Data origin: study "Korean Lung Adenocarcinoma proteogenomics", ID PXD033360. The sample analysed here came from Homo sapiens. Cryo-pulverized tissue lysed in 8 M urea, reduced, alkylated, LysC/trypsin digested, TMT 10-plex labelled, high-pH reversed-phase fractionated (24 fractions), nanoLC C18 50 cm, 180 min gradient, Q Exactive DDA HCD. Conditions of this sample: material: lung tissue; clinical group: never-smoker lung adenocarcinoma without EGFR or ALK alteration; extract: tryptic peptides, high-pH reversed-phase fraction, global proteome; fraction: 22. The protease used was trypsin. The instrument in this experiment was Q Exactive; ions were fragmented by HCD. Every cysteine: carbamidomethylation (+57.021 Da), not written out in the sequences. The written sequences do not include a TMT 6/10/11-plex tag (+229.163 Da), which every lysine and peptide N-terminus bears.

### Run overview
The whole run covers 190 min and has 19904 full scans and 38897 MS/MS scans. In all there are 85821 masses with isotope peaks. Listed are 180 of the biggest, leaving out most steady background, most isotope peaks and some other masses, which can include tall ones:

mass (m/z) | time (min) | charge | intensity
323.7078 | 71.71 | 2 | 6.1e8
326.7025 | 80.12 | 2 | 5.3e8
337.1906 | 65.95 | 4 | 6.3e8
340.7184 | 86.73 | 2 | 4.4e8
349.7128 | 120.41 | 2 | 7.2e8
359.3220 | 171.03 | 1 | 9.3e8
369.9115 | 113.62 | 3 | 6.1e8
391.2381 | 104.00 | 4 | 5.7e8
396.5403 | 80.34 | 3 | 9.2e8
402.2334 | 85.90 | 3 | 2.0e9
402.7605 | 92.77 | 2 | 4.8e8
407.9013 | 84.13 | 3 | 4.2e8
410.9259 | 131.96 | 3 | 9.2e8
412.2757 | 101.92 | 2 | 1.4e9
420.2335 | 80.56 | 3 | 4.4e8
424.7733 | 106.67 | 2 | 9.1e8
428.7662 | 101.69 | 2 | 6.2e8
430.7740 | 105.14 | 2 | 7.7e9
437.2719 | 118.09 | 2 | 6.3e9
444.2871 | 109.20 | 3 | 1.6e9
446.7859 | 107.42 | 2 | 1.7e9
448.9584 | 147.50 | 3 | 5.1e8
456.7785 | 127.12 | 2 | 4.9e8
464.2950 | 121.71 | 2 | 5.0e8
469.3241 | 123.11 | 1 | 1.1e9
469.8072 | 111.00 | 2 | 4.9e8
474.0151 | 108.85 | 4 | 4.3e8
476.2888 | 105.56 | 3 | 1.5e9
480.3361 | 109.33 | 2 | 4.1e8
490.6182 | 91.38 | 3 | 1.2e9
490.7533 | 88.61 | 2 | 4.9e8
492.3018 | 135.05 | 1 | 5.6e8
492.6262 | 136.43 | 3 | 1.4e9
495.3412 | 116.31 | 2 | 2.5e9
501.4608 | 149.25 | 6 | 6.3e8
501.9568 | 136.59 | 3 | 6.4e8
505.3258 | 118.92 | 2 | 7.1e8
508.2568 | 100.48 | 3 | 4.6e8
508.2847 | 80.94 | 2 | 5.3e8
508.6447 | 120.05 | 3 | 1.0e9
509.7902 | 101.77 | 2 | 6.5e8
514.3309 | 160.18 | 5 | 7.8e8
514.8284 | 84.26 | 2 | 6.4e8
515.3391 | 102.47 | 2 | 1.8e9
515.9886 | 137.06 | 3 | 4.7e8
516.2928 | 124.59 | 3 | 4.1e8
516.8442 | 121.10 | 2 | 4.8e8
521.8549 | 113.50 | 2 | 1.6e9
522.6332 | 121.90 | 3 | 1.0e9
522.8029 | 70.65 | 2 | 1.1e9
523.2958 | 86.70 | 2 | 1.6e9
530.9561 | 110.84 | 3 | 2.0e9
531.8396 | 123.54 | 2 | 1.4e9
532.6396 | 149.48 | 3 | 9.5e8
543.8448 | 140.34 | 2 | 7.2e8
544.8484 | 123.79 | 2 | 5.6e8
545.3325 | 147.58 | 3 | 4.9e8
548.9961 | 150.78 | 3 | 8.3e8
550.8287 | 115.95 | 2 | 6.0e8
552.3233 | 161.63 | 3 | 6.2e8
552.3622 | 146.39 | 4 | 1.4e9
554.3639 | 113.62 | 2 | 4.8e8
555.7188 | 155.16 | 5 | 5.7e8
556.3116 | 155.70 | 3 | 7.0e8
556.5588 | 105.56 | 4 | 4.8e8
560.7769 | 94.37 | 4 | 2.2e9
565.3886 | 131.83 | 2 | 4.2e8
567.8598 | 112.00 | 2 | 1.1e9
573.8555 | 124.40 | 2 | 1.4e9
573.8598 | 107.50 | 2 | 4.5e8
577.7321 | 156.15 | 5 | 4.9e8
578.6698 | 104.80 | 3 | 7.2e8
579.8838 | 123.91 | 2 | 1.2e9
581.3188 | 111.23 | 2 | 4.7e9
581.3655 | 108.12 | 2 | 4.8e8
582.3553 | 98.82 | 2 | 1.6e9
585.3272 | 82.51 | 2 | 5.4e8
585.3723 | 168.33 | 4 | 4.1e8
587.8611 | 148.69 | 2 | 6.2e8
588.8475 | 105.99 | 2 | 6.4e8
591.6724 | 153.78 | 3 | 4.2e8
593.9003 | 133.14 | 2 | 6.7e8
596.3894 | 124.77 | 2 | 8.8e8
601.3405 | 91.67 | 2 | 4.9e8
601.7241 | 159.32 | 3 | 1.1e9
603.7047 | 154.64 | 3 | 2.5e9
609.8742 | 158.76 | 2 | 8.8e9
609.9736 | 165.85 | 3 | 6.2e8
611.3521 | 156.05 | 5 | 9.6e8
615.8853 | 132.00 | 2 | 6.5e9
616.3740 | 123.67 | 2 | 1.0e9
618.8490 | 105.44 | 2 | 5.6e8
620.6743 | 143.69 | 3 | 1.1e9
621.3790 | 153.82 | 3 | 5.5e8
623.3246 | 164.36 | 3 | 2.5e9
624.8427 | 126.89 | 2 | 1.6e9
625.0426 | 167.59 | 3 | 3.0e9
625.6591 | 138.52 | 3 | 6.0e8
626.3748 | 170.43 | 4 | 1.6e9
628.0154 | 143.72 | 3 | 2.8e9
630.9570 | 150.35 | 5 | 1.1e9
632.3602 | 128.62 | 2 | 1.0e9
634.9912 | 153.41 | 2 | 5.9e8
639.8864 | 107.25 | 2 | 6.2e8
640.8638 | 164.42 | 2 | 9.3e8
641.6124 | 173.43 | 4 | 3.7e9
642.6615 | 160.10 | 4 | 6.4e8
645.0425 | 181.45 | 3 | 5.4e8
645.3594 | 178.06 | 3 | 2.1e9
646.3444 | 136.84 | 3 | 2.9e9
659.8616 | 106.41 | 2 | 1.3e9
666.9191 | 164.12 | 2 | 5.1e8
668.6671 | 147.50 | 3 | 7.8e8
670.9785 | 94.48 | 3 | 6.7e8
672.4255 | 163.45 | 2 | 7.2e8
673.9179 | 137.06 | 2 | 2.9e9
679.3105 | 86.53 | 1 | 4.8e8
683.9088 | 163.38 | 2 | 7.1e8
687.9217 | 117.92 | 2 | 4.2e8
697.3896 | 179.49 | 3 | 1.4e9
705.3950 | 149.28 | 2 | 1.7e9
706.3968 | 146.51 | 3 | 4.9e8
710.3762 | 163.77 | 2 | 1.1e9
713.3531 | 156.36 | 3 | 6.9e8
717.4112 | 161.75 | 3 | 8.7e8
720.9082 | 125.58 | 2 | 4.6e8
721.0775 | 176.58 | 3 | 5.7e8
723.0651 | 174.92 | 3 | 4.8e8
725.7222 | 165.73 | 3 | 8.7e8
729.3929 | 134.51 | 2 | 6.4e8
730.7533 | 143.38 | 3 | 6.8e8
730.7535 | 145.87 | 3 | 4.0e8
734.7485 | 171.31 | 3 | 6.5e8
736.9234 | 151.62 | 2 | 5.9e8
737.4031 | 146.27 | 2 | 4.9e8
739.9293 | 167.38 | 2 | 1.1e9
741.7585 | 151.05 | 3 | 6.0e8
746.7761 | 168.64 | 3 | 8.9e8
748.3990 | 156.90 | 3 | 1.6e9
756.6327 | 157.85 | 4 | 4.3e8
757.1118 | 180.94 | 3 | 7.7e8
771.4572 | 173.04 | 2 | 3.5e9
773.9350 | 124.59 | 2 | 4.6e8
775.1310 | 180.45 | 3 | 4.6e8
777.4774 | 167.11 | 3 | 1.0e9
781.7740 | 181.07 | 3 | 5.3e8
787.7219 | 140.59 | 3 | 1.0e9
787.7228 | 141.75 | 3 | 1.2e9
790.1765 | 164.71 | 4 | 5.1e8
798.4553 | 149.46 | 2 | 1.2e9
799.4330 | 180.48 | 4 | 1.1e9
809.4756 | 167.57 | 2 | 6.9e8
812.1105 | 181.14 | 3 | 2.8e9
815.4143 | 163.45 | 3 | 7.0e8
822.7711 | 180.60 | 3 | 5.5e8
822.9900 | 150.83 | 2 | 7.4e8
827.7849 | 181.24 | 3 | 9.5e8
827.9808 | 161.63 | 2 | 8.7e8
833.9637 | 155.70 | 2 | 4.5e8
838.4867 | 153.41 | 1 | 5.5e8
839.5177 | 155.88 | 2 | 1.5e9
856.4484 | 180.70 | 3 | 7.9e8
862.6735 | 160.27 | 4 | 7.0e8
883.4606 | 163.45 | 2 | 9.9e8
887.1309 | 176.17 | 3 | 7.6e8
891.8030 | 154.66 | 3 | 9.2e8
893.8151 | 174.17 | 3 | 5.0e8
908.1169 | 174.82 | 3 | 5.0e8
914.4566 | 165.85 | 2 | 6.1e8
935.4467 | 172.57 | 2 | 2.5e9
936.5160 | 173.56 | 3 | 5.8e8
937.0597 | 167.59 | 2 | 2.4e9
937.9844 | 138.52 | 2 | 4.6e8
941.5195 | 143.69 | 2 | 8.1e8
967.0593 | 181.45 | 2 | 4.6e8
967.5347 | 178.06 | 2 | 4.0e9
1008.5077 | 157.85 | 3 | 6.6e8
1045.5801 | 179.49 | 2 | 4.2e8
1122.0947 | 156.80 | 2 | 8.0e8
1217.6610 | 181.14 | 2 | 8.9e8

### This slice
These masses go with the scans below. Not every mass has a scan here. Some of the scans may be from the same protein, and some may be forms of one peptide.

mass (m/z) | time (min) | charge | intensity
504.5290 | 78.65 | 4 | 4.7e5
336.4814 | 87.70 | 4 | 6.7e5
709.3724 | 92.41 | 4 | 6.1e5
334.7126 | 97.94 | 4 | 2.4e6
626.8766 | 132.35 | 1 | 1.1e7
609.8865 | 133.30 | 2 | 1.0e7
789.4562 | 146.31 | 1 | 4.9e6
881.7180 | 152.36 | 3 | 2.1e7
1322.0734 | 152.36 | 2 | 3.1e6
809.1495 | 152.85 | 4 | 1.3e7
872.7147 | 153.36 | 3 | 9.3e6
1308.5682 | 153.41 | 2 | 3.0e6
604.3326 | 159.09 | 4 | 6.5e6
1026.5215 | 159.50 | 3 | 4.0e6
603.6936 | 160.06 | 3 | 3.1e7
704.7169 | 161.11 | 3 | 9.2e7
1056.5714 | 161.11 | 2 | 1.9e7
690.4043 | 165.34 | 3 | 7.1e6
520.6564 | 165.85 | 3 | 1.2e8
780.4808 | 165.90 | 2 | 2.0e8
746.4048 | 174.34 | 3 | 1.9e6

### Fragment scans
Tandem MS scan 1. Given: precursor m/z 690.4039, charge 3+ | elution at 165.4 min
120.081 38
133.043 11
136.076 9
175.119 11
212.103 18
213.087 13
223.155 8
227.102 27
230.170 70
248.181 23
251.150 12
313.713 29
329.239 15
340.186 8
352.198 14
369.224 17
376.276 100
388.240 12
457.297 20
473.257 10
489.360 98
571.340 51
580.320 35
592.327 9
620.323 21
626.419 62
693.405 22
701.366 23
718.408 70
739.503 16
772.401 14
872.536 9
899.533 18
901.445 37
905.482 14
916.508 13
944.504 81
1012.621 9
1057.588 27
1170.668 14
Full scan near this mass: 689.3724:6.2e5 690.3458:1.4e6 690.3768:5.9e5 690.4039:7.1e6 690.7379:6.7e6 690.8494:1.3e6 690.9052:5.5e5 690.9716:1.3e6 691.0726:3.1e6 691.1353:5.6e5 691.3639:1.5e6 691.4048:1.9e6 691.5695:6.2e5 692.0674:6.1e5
Top candidate: VQNFPEILCIHLK - 99%
From: Ubiquitin carboxyl-terminal hydrolase 33 (USP33, Q8TEY7)
Peaks accounted for: 120.081 = imm F | 133.043 = imm C(cam) | 223.155 = internal IH-CO | 227.102 = internal PE | 230.170 = tag ion | 251.150 = internal IH | 313.713 = y3++ | 329.239 = b1+ | 340.186 = internal PEI | 376.276 = y1+ | 457.297 = b2+ | 489.360 = y2+ | 571.340 = b3+ | 626.419 = y3+ | 718.408 = b4+ | 739.503 = y4+ | 899.533 = y5+ | 916.508 = a6+ | 944.504 = b6+ | 1012.621 = y6+ | 1057.588 = b7+ | 1170.668 = b8+

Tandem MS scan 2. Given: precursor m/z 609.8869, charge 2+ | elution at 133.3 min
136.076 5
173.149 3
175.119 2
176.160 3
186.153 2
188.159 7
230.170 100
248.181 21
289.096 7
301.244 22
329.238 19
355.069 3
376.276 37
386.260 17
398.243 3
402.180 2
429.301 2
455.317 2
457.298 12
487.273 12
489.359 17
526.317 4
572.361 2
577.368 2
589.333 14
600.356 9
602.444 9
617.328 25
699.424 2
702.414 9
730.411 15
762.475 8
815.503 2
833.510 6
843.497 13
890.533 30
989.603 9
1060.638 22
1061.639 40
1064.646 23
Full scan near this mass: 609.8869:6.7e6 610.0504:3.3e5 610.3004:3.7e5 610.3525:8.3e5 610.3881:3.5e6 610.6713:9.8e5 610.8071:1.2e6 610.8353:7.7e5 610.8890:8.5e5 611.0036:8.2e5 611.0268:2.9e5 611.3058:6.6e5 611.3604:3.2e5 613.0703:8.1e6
Top candidate: VGACILK - 99%
From: Prostamide/prostaglandin F synthase (PRXL2B, Q8TBF2)
Peaks accounted for: 230.170 = tag ion | 289.096 = internal GAC | 301.244 = a1+ | 329.238 = b1+ | 376.276 = y1+ | 386.260 = b2+ | 402.180 = internal GACI | 429.301 = a3+ | 457.298 = b3+ | 489.359 = y2+ | 589.333 = a4+ | 602.444 = y3+ | 617.328 = b4+ | 702.414 = a5+ | 730.411 = b5+ | 762.475 = y4+ | 815.503 = a6+ | 833.510 = y5+ | 843.497 = b6+ | 890.533 = y6+

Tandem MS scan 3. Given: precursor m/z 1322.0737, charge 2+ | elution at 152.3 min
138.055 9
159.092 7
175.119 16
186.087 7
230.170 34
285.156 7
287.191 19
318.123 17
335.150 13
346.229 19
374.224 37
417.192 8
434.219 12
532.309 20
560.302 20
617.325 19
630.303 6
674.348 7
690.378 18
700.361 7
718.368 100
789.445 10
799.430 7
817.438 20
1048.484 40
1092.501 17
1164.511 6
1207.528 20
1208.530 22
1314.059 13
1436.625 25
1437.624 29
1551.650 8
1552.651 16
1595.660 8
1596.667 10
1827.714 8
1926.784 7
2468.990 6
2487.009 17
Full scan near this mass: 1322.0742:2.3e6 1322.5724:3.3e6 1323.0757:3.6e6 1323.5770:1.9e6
Top candidate: GSWGTVCDDSWDTNDANVVCR - 99%
From: Scavenger receptor cysteine-rich domain-containing protein DMBT1 (DMBT1, Q9UGM3)
Peaks accounted for: 159.092 = imm W | 175.119 = y1+ | 186.087 = internal AN | 230.170 = tag ion | 285.156 = internal ANV | 287.191 = b1+ | 318.123 = y2-NH3+ | 335.150 = y2+ | 346.229 = a2+ | 374.224 = b2+ | 417.192 = y3-NH3+ | 434.219 = y3+ | 532.309 = a3+ | 560.302 = b3+ | 617.325 = b4+ | 630.303 = y5-NH3+ | 690.378 = a5+ | 700.361 = b5-H2O+ | 718.368 = b5+ | 789.445 = a6+ | 799.430 = b6-H2O+ | 817.438 = b6+ | 1048.484 = y9+ | 1092.501 = b8+ | 1207.528 = b9+ | 1208.530 = b9+ iso1 | 1436.625 = y12+ | 1437.624 = y12+ iso1 | 1551.650 = y13+ | 1552.651 = y13+ iso1 | 1595.660 = b12+ | 1596.667 = b12+ iso1

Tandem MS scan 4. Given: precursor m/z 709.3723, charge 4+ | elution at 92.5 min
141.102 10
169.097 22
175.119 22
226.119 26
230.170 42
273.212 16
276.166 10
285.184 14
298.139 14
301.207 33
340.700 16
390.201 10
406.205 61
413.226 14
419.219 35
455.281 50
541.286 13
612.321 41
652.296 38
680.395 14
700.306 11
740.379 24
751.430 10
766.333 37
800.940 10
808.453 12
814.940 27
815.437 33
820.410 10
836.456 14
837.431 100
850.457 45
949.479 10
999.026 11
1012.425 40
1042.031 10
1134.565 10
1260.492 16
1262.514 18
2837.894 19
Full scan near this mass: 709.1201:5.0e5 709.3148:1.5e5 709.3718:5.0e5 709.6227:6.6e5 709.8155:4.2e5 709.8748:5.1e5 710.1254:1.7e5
Top candidate: APGPQAGPGPGVRDAAAPAEPQAQHTR picked at isotope +1 - 99%
From: Wolframin (WFS1, O76024)
Peaks accounted for: 141.102 = internal AP-CO | 169.097 = internal AP | 175.119 = y1+ | 226.119 = internal PQ | 230.170 = tag ion | 273.212 = a1+ | 276.166 = y2+ | 298.139 = internal PAE | 301.207 = b1+ | 413.226 = y3+ | 419.219 = y7++ | 455.281 = b3+ | 541.286 = y4+ | 612.321 = y5+ | 680.395 = b5+ | 740.379 = y6+ | 751.430 = b6+ | 808.453 = b7+ | 814.940 = b16++ | 815.437 = b16++ iso1 | 820.410 = y7-NH3+ | 837.431 = y7+ | 850.457 = b17++ | 999.026 = b20++ | 1042.031 = y21++ | 1134.565 = y10+

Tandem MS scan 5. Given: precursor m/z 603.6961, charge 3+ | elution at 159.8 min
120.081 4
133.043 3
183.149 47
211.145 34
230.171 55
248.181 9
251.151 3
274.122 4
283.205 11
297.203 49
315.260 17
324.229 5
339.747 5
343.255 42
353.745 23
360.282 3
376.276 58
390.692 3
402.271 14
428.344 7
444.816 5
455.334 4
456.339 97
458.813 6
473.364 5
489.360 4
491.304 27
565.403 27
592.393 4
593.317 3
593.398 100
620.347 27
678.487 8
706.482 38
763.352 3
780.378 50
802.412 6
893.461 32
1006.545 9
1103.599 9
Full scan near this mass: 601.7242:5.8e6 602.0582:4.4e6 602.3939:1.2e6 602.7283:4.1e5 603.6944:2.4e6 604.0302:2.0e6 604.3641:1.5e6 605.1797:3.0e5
Top candidate: ILHLPLLCEDK - 99%
From: NHP2-like protein 1 (SNU13, P55769)
Peaks accounted for: 133.043 = imm C(cam) | 183.149 = internal LP-CO | 211.145 = internal LP | 230.171 = tag ion | 251.151 = internal LH | 274.122 = internal LC | 297.203 = b3++ | 315.260 = a1+ | 324.229 = internal LPL | 343.255 = b1+ | 353.745 = b4++ | 376.276 = y1+ | 390.692 = y4++ | 402.271 = b5++ | 428.344 = a2+ | 456.339 = b2+ | 458.813 = b6++ | 491.304 = y2+ | 565.403 = a3+ | 593.398 = b3+ | 620.347 = y3+ | 678.487 = a4+ | 706.482 = b4+ | 763.352 = y4-NH3+ | 780.378 = y4+ | 893.461 = y5+ | 1006.545 = y6+ | 1103.599 = y7+

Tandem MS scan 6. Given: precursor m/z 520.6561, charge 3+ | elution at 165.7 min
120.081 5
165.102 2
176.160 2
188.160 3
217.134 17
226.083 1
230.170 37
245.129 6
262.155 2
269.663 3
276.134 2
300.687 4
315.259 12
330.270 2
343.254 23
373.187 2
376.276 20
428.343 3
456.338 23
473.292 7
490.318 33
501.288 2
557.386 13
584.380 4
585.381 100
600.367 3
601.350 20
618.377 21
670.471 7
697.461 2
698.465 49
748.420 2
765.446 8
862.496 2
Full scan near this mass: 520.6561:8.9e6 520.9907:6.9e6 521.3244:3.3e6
Top candidate: IIELPFQNK - 99%
From: Serpin B5 (SERPINB5, P36952)
Peaks accounted for: 120.081 = imm F | 217.134 = internal PF-CO | 230.170 = tag ion | 245.129 = internal PF | 276.134 = internal FQ | 315.259 = a1+ | 343.254 = b1+ | 373.187 = internal PFQ | 376.276 = y1+ | 428.343 = a2+ | 456.338 = b2+ | 473.292 = y2-NH3+ | 490.318 = y2+ | 557.386 = a3+ | 585.381 = b3+ | 600.367 = y3-H2O+ | 601.350 = y3-NH3+ | 618.377 = y3+ | 670.471 = a4+ | 698.465 = b4+ | 748.420 = y4-NH3+ | 765.446 = y4+ | 862.496 = y5+

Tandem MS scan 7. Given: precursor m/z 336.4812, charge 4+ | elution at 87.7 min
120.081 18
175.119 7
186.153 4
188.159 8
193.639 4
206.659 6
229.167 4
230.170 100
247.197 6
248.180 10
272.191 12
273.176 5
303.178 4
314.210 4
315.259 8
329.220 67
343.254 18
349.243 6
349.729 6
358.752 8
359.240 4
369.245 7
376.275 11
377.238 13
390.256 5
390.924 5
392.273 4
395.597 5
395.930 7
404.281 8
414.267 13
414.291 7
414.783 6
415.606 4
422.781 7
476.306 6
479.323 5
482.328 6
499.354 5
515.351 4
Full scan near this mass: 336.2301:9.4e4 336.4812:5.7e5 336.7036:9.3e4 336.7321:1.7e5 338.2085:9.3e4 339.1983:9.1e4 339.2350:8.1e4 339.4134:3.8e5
Top candidate: RLQALRK - 95%
From: Thioredoxin domain-containing protein 9 (TXNDC9, O14530) (or a close relative)
Peaks accounted for: 193.639 = b1++ | 230.170 = tag ion | 314.210 = b3++ | 349.729 = b4++ | 358.752 = y4++ | 376.275 = y1+ | 414.267 = y5-NH3++ | 422.781 = y5++ | 479.323 = y6++ | 482.328 = b2-NH3+ | 499.354 = b2+ | 515.351 = y2-NH3+

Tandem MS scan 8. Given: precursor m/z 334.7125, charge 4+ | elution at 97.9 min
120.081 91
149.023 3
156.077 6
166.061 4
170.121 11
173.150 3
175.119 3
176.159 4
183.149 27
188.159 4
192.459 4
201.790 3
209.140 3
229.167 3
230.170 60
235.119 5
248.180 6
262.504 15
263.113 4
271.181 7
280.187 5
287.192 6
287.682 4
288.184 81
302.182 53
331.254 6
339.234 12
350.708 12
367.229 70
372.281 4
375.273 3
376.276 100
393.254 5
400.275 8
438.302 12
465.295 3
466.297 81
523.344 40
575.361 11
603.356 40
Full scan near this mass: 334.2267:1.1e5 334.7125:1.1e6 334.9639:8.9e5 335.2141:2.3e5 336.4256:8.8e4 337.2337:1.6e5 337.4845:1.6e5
Top candidate: HVHPLFK - 99%
From: General transcription and DNA repair factor IIH helicase/translocase subunit XPB (ERCC3, P19447)
Peaks accounted for: 120.081 = imm F | 201.790 = b3+++ | 230.170 = tag ion | 235.119 = internal HP | 302.182 = b3++ | 339.234 = a1+ | 350.708 = b4++ | 367.229 = b1+ | 376.276 = y1+ | 438.302 = a2+ | 466.297 = b2+ | 523.344 = y2+ | 575.361 = a3+ | 603.356 = b3+

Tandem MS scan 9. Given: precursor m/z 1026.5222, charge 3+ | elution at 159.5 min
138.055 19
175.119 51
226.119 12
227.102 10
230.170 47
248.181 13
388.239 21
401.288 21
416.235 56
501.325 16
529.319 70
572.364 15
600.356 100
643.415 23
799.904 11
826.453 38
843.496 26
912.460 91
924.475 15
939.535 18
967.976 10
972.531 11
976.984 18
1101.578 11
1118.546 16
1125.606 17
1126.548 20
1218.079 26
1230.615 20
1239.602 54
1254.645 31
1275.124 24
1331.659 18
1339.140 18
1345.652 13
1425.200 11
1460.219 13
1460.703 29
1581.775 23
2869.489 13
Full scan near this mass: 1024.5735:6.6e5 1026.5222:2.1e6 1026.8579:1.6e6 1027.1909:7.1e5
Top candidate: GELAPELGEEPQPRDEEEAELELLR - 99%
From: DNA polymerase delta subunit 4 (POLD4, Q9HCU8)
Peaks accounted for: 175.119 = y1+ | 226.119 = internal PQ | 227.102 = internal PE | 230.170 = tag ion | 388.239 = a2+ | 401.288 = y3+ | 416.235 = b2+ | 501.325 = a3+ | 529.319 = b3+ | 572.364 = a4+ | 600.356 = b4+ | 643.415 = y5+ | 799.904 = y13++ | 826.453 = b6+ | 843.496 = y7+ | 912.460 = y15++ | 924.475 = b15++ | 939.535 = b7+ | 967.976 = y16-H2O++ | 972.531 = y8+ | 976.984 = y16++ | 1101.578 = y9+ | 1125.606 = b9+ | 1126.548 = y19++ | 1218.079 = b20++ | 1230.615 = y10+ | 1239.602 = y21++ | 1254.645 = b10+ | 1275.124 = y22++ | 1331.659 = y23++ | 1339.140 = b22++ | 1345.652 = y11+ | 1581.775 = y13-NH3+

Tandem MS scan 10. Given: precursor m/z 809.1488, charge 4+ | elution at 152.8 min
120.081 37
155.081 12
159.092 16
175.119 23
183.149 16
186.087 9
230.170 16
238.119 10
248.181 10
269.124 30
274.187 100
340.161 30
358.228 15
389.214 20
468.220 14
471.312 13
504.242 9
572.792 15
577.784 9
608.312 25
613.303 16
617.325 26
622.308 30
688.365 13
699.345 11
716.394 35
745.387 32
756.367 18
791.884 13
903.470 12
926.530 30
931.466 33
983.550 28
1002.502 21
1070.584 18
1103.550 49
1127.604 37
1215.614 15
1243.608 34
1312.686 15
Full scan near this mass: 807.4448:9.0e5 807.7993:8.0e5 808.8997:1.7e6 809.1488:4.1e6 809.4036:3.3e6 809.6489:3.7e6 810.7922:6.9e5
Top candidate: QLGCGWAM(+15.99)SAPGNAQFGQGSGPIVLDDVR - 98%
From: Scavenger receptor cysteine-rich domain-containing protein DMBT1 (DMBT1, Q9UGM3)
Peaks accounted for: 120.081 = imm F | 155.081 = internal PG | 159.092 = imm W | 175.119 = y1+ | 186.087 = internal NA | 230.170 = tag ion | 269.124 = internal PGN | 274.187 = y2+ | 340.161 = internal APGN | 358.228 = b1+ | 389.214 = y3+ | 468.220 = internal PGNAQ | 471.312 = b2+ | 504.242 = y4+ | 617.325 = y5+ | 688.365 = b4+ | 716.394 = y6+ | 745.387 = b5+ | 903.470 = a6+ | 926.530 = y8+ | 931.466 = b6+ | 983.550 = y9+ | 1002.502 = b7+ | 1070.584 = y10+ | 1127.604 = y11+ | 1243.608 = b10-CH4SO+ | 1312.686 = y13+

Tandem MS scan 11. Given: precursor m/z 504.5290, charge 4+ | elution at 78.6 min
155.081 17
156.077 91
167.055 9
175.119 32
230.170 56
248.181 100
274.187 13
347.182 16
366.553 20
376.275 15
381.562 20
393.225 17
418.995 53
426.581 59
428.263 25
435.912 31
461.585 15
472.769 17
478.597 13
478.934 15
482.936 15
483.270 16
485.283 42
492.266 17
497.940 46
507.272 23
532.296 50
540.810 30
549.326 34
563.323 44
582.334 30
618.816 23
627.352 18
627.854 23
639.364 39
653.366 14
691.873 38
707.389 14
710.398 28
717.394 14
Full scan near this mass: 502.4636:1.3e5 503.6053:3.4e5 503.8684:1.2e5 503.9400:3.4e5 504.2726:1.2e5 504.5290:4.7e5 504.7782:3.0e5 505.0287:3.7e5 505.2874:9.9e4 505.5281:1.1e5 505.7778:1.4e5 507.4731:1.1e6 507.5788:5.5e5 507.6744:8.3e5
Top candidate: SERPRAPGPQAGPGPGVR - 90%
From: Wolframin (WFS1, O76024)
Peaks accounted for: 175.119 = y1+ | 230.170 = tag ion | 274.187 = y2+ | 393.225 = b9+++ | 428.263 = y4+ | 435.912 = b10+++ | 478.597 = b12+++ | 478.934 = b12+++ iso1 | 485.283 = y5+ | 532.296 = b8-NH3++ | 540.810 = b8++ | 582.334 = y6+ | 639.364 = y7+ | 653.366 = b10++ | 707.389 = y15++ | 710.398 = y8+ | 717.394 = b12++

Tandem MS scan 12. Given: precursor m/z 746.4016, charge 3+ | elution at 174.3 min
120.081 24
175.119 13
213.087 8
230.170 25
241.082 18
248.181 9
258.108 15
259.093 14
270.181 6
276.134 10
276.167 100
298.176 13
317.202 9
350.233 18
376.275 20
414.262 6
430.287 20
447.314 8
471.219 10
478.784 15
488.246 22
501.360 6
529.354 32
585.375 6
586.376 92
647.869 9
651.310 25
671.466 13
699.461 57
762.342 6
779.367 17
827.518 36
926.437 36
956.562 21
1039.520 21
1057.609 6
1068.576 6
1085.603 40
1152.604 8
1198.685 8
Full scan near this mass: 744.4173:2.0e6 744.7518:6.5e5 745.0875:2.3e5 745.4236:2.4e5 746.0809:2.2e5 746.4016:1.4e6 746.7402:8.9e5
Top candidate: SLVGLQEELLFQYPDTR - 99%
From: Protein AATF (AATF, Q9NY61)
Peaks accounted for: 120.081 = imm F | 175.119 = y1+ | 213.087 = internal PD | 230.170 = tag ion | 241.082 = internal EE-H2O | 258.108 = internal QE | 259.093 = internal EE | 270.181 = internal LVG | 276.134 = internal FQ | 276.167 = y2+ | 317.202 = b1+ | 430.287 = b2+ | 471.219 = y4-NH3+ | 488.246 = y4+ | 501.360 = a3+ | 529.354 = b3+ | 586.376 = b4+ | 651.310 = y5+ | 671.466 = a5+ | 699.461 = b5+ | 762.342 = y6-NH3+ | 779.367 = y6+ | 827.518 = b6+ | 926.437 = y7+ | 956.562 = b7+ | 1039.520 = y8+ | 1057.609 = a8+ | 1068.576 = b8-NH3+ | 1085.603 = b8+ | 1152.604 = y9+ | 1198.685 = b9+

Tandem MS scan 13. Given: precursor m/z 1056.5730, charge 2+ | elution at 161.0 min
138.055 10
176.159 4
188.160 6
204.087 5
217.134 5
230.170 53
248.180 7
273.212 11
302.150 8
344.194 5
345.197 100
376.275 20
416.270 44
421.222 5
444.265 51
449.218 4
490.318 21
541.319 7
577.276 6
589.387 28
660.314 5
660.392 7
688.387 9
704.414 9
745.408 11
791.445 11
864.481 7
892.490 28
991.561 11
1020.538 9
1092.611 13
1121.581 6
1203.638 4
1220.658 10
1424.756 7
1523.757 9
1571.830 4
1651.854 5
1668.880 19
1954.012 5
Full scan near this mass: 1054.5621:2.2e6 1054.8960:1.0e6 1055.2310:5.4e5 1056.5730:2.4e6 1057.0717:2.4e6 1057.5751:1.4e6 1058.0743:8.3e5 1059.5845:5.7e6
Top candidate: DVPFGFQTVTSDVNK - 99%
From: Serpin B5 (SERPINB5, P36952)
Peaks accounted for: 230.170 = tag ion | 302.150 = internal PFG | 344.194 = internal VPF | 345.197 = b1+ | 376.275 = y1+ | 416.270 = a2+ | 444.265 = b2+ | 449.218 = internal PFGF | 490.318 = y2+ | 541.319 = b3+ | 577.276 = internal PFGFQ | 589.387 = y3+ | 660.392 = a4+ | 688.387 = b4+ | 704.414 = y4+ | 745.408 = b5+ | 791.445 = y5+ | 991.561 = y7+ | 1020.538 = b7+ | 1092.611 = y8+ | 1121.581 = b8+ | 1220.658 = b9+ | 1424.756 = y11+ | 1523.757 = b12+ | 1571.830 = y12+ | 1651.854 = y13-NH3+ | 1668.880 = y13+

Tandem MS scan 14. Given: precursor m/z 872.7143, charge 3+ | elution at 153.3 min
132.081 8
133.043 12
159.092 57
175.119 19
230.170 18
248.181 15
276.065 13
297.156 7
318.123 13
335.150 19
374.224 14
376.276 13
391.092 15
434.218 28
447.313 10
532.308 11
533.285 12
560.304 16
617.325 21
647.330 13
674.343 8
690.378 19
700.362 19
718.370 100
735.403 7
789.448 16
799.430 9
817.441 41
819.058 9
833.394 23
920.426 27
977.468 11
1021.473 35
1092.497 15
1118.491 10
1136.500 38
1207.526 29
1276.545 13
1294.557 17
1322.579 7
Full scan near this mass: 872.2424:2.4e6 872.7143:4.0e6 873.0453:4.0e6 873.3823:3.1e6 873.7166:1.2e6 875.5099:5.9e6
Top candidate: GSWGTVCDDSWDTSDANVVCR - 98%
From: Scavenger receptor cysteine-rich domain-containing protein DMBT1 (DMBT1, Q9UGM3)
Peaks accounted for: 133.043 = imm C(cam) | 159.092 = imm W | 175.119 = y1+ | 230.170 = tag ion | 276.065 = internal CD | 318.123 = y2-NH3+ | 335.150 = y2+ | 374.224 = b2+ | 391.092 = internal CDD | 434.218 = y3+ | 532.308 = a3+ | 533.285 = y4+ | 560.304 = b3+ | 617.325 = b4+ | 647.330 = y5+ | 690.378 = a5+ | 700.362 = b5-H2O+ | 718.370 = b5+ | 789.448 = a6+ | 799.430 = b6-H2O+ | 817.441 = b6+ | 833.394 = y7+ | 920.426 = y8+ | 977.468 = b7+ | 1021.473 = y9+ | 1092.497 = b8+ | 1118.491 = y10-H2O+ | 1136.500 = y10+ | 1207.526 = b9+ | 1276.545 = b10-H2O+ | 1294.557 = b10+ | 1322.579 = y11+

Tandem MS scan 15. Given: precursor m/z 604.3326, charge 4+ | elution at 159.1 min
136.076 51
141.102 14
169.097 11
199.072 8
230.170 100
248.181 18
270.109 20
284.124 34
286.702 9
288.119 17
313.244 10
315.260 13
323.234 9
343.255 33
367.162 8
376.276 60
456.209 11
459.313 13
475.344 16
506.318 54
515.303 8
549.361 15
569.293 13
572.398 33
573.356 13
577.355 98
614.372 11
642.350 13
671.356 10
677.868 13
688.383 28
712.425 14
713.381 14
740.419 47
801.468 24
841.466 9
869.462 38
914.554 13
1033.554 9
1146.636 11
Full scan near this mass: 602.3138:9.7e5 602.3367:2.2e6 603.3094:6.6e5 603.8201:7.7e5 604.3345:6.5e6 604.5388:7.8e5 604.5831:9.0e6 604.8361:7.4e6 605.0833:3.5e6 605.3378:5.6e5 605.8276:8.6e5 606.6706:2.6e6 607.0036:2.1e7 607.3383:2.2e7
Top candidate: VGEVYQQLHAAMSQAPVK - 90%
From: Rhophilin-2 (RHPN2, Q8IUC4)
Peaks accounted for: 136.076 = imm Y | 230.170 = tag ion | 286.702 = y3++ | 376.276 = y1+ | 475.344 = y2+ | 515.303 = b3+ | 572.398 = y3+ | 614.372 = b4+ | 642.350 = b9++ | 677.868 = b10++ | 1033.554 = b7+ | 1146.636 = b8+

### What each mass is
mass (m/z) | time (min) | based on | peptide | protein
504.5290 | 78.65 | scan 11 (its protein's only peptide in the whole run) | SERPRAPGPQAGPGPGVR | WFS1 (rests on one peptide)
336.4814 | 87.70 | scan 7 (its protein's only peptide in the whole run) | RLQALRK | TXNDC9 (or a close relative) (rests on one peptide)
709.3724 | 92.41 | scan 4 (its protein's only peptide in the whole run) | APGPQAGPGPGVRDAAAPAEPQAQHTR picked at isotope +1 | WFS1 (rests on one peptide)
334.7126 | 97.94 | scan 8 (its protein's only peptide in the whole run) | HVHPLFK | ERCC3 (rests on one peptide)
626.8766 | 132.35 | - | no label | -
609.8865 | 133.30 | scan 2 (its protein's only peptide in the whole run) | VGACILK | PRXL2B (rests on one peptide)
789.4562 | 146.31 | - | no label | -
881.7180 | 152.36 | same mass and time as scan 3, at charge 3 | GSWGTVCDDSWDTNDANVVCR | DMBT1
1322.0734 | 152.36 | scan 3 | GSWGTVCDDSWDTNDANVVCR | DMBT1
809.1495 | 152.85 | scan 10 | QLGCGWAM(+15.99)SAPGNAQFGQGSGPIVLDDVR | DMBT1
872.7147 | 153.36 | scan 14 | GSWGTVCDDSWDTSDANVVCR | DMBT1
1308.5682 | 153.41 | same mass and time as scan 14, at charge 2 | GSWGTVCDDSWDTSDANVVCR | DMBT1
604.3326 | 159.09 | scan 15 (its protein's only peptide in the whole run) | VGEVYQQLHAAMSQAPVK | RHPN2 (rests on one peptide)
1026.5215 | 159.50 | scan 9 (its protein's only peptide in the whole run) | GELAPELGEEPQPRDEEEAELELLR | POLD4 (rests on one peptide)
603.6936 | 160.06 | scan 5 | ILHLPLLCEDK | SNU13
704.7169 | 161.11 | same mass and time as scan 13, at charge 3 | DVPFGFQTVTSDVNK | SERPINB5
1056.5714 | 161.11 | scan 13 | DVPFGFQTVTSDVNK | SERPINB5
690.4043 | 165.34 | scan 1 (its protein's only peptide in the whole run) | VQNFPEILCIHLK | USP33 (rests on one peptide)
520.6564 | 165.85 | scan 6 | IIELPFQNK | SERPINB5
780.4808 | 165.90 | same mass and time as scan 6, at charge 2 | IIELPFQNK | SERPINB5
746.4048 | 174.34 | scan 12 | SLVGLQEELLFQYPDTR | AATF

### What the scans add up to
- Scans 3, 10 and 14: 3 peptides of Scavenger receptor cysteine-rich domain-containing protein DMBT1 (DMBT1, Q9UGM3). These scans cover residues 121-141, 274-302 and 382-402 of its 2413 residues.
- Scans 4 and 11: 2 peptides of Wolframin (WFS1, O76024). These scans cover residues 38-69 of its 890 residues.
- Scans 6 and 13: 2 peptides of Serpin B5 (SERPINB5, P36952). These scans cover residues 65-79 and 216-224 of its 375 residues.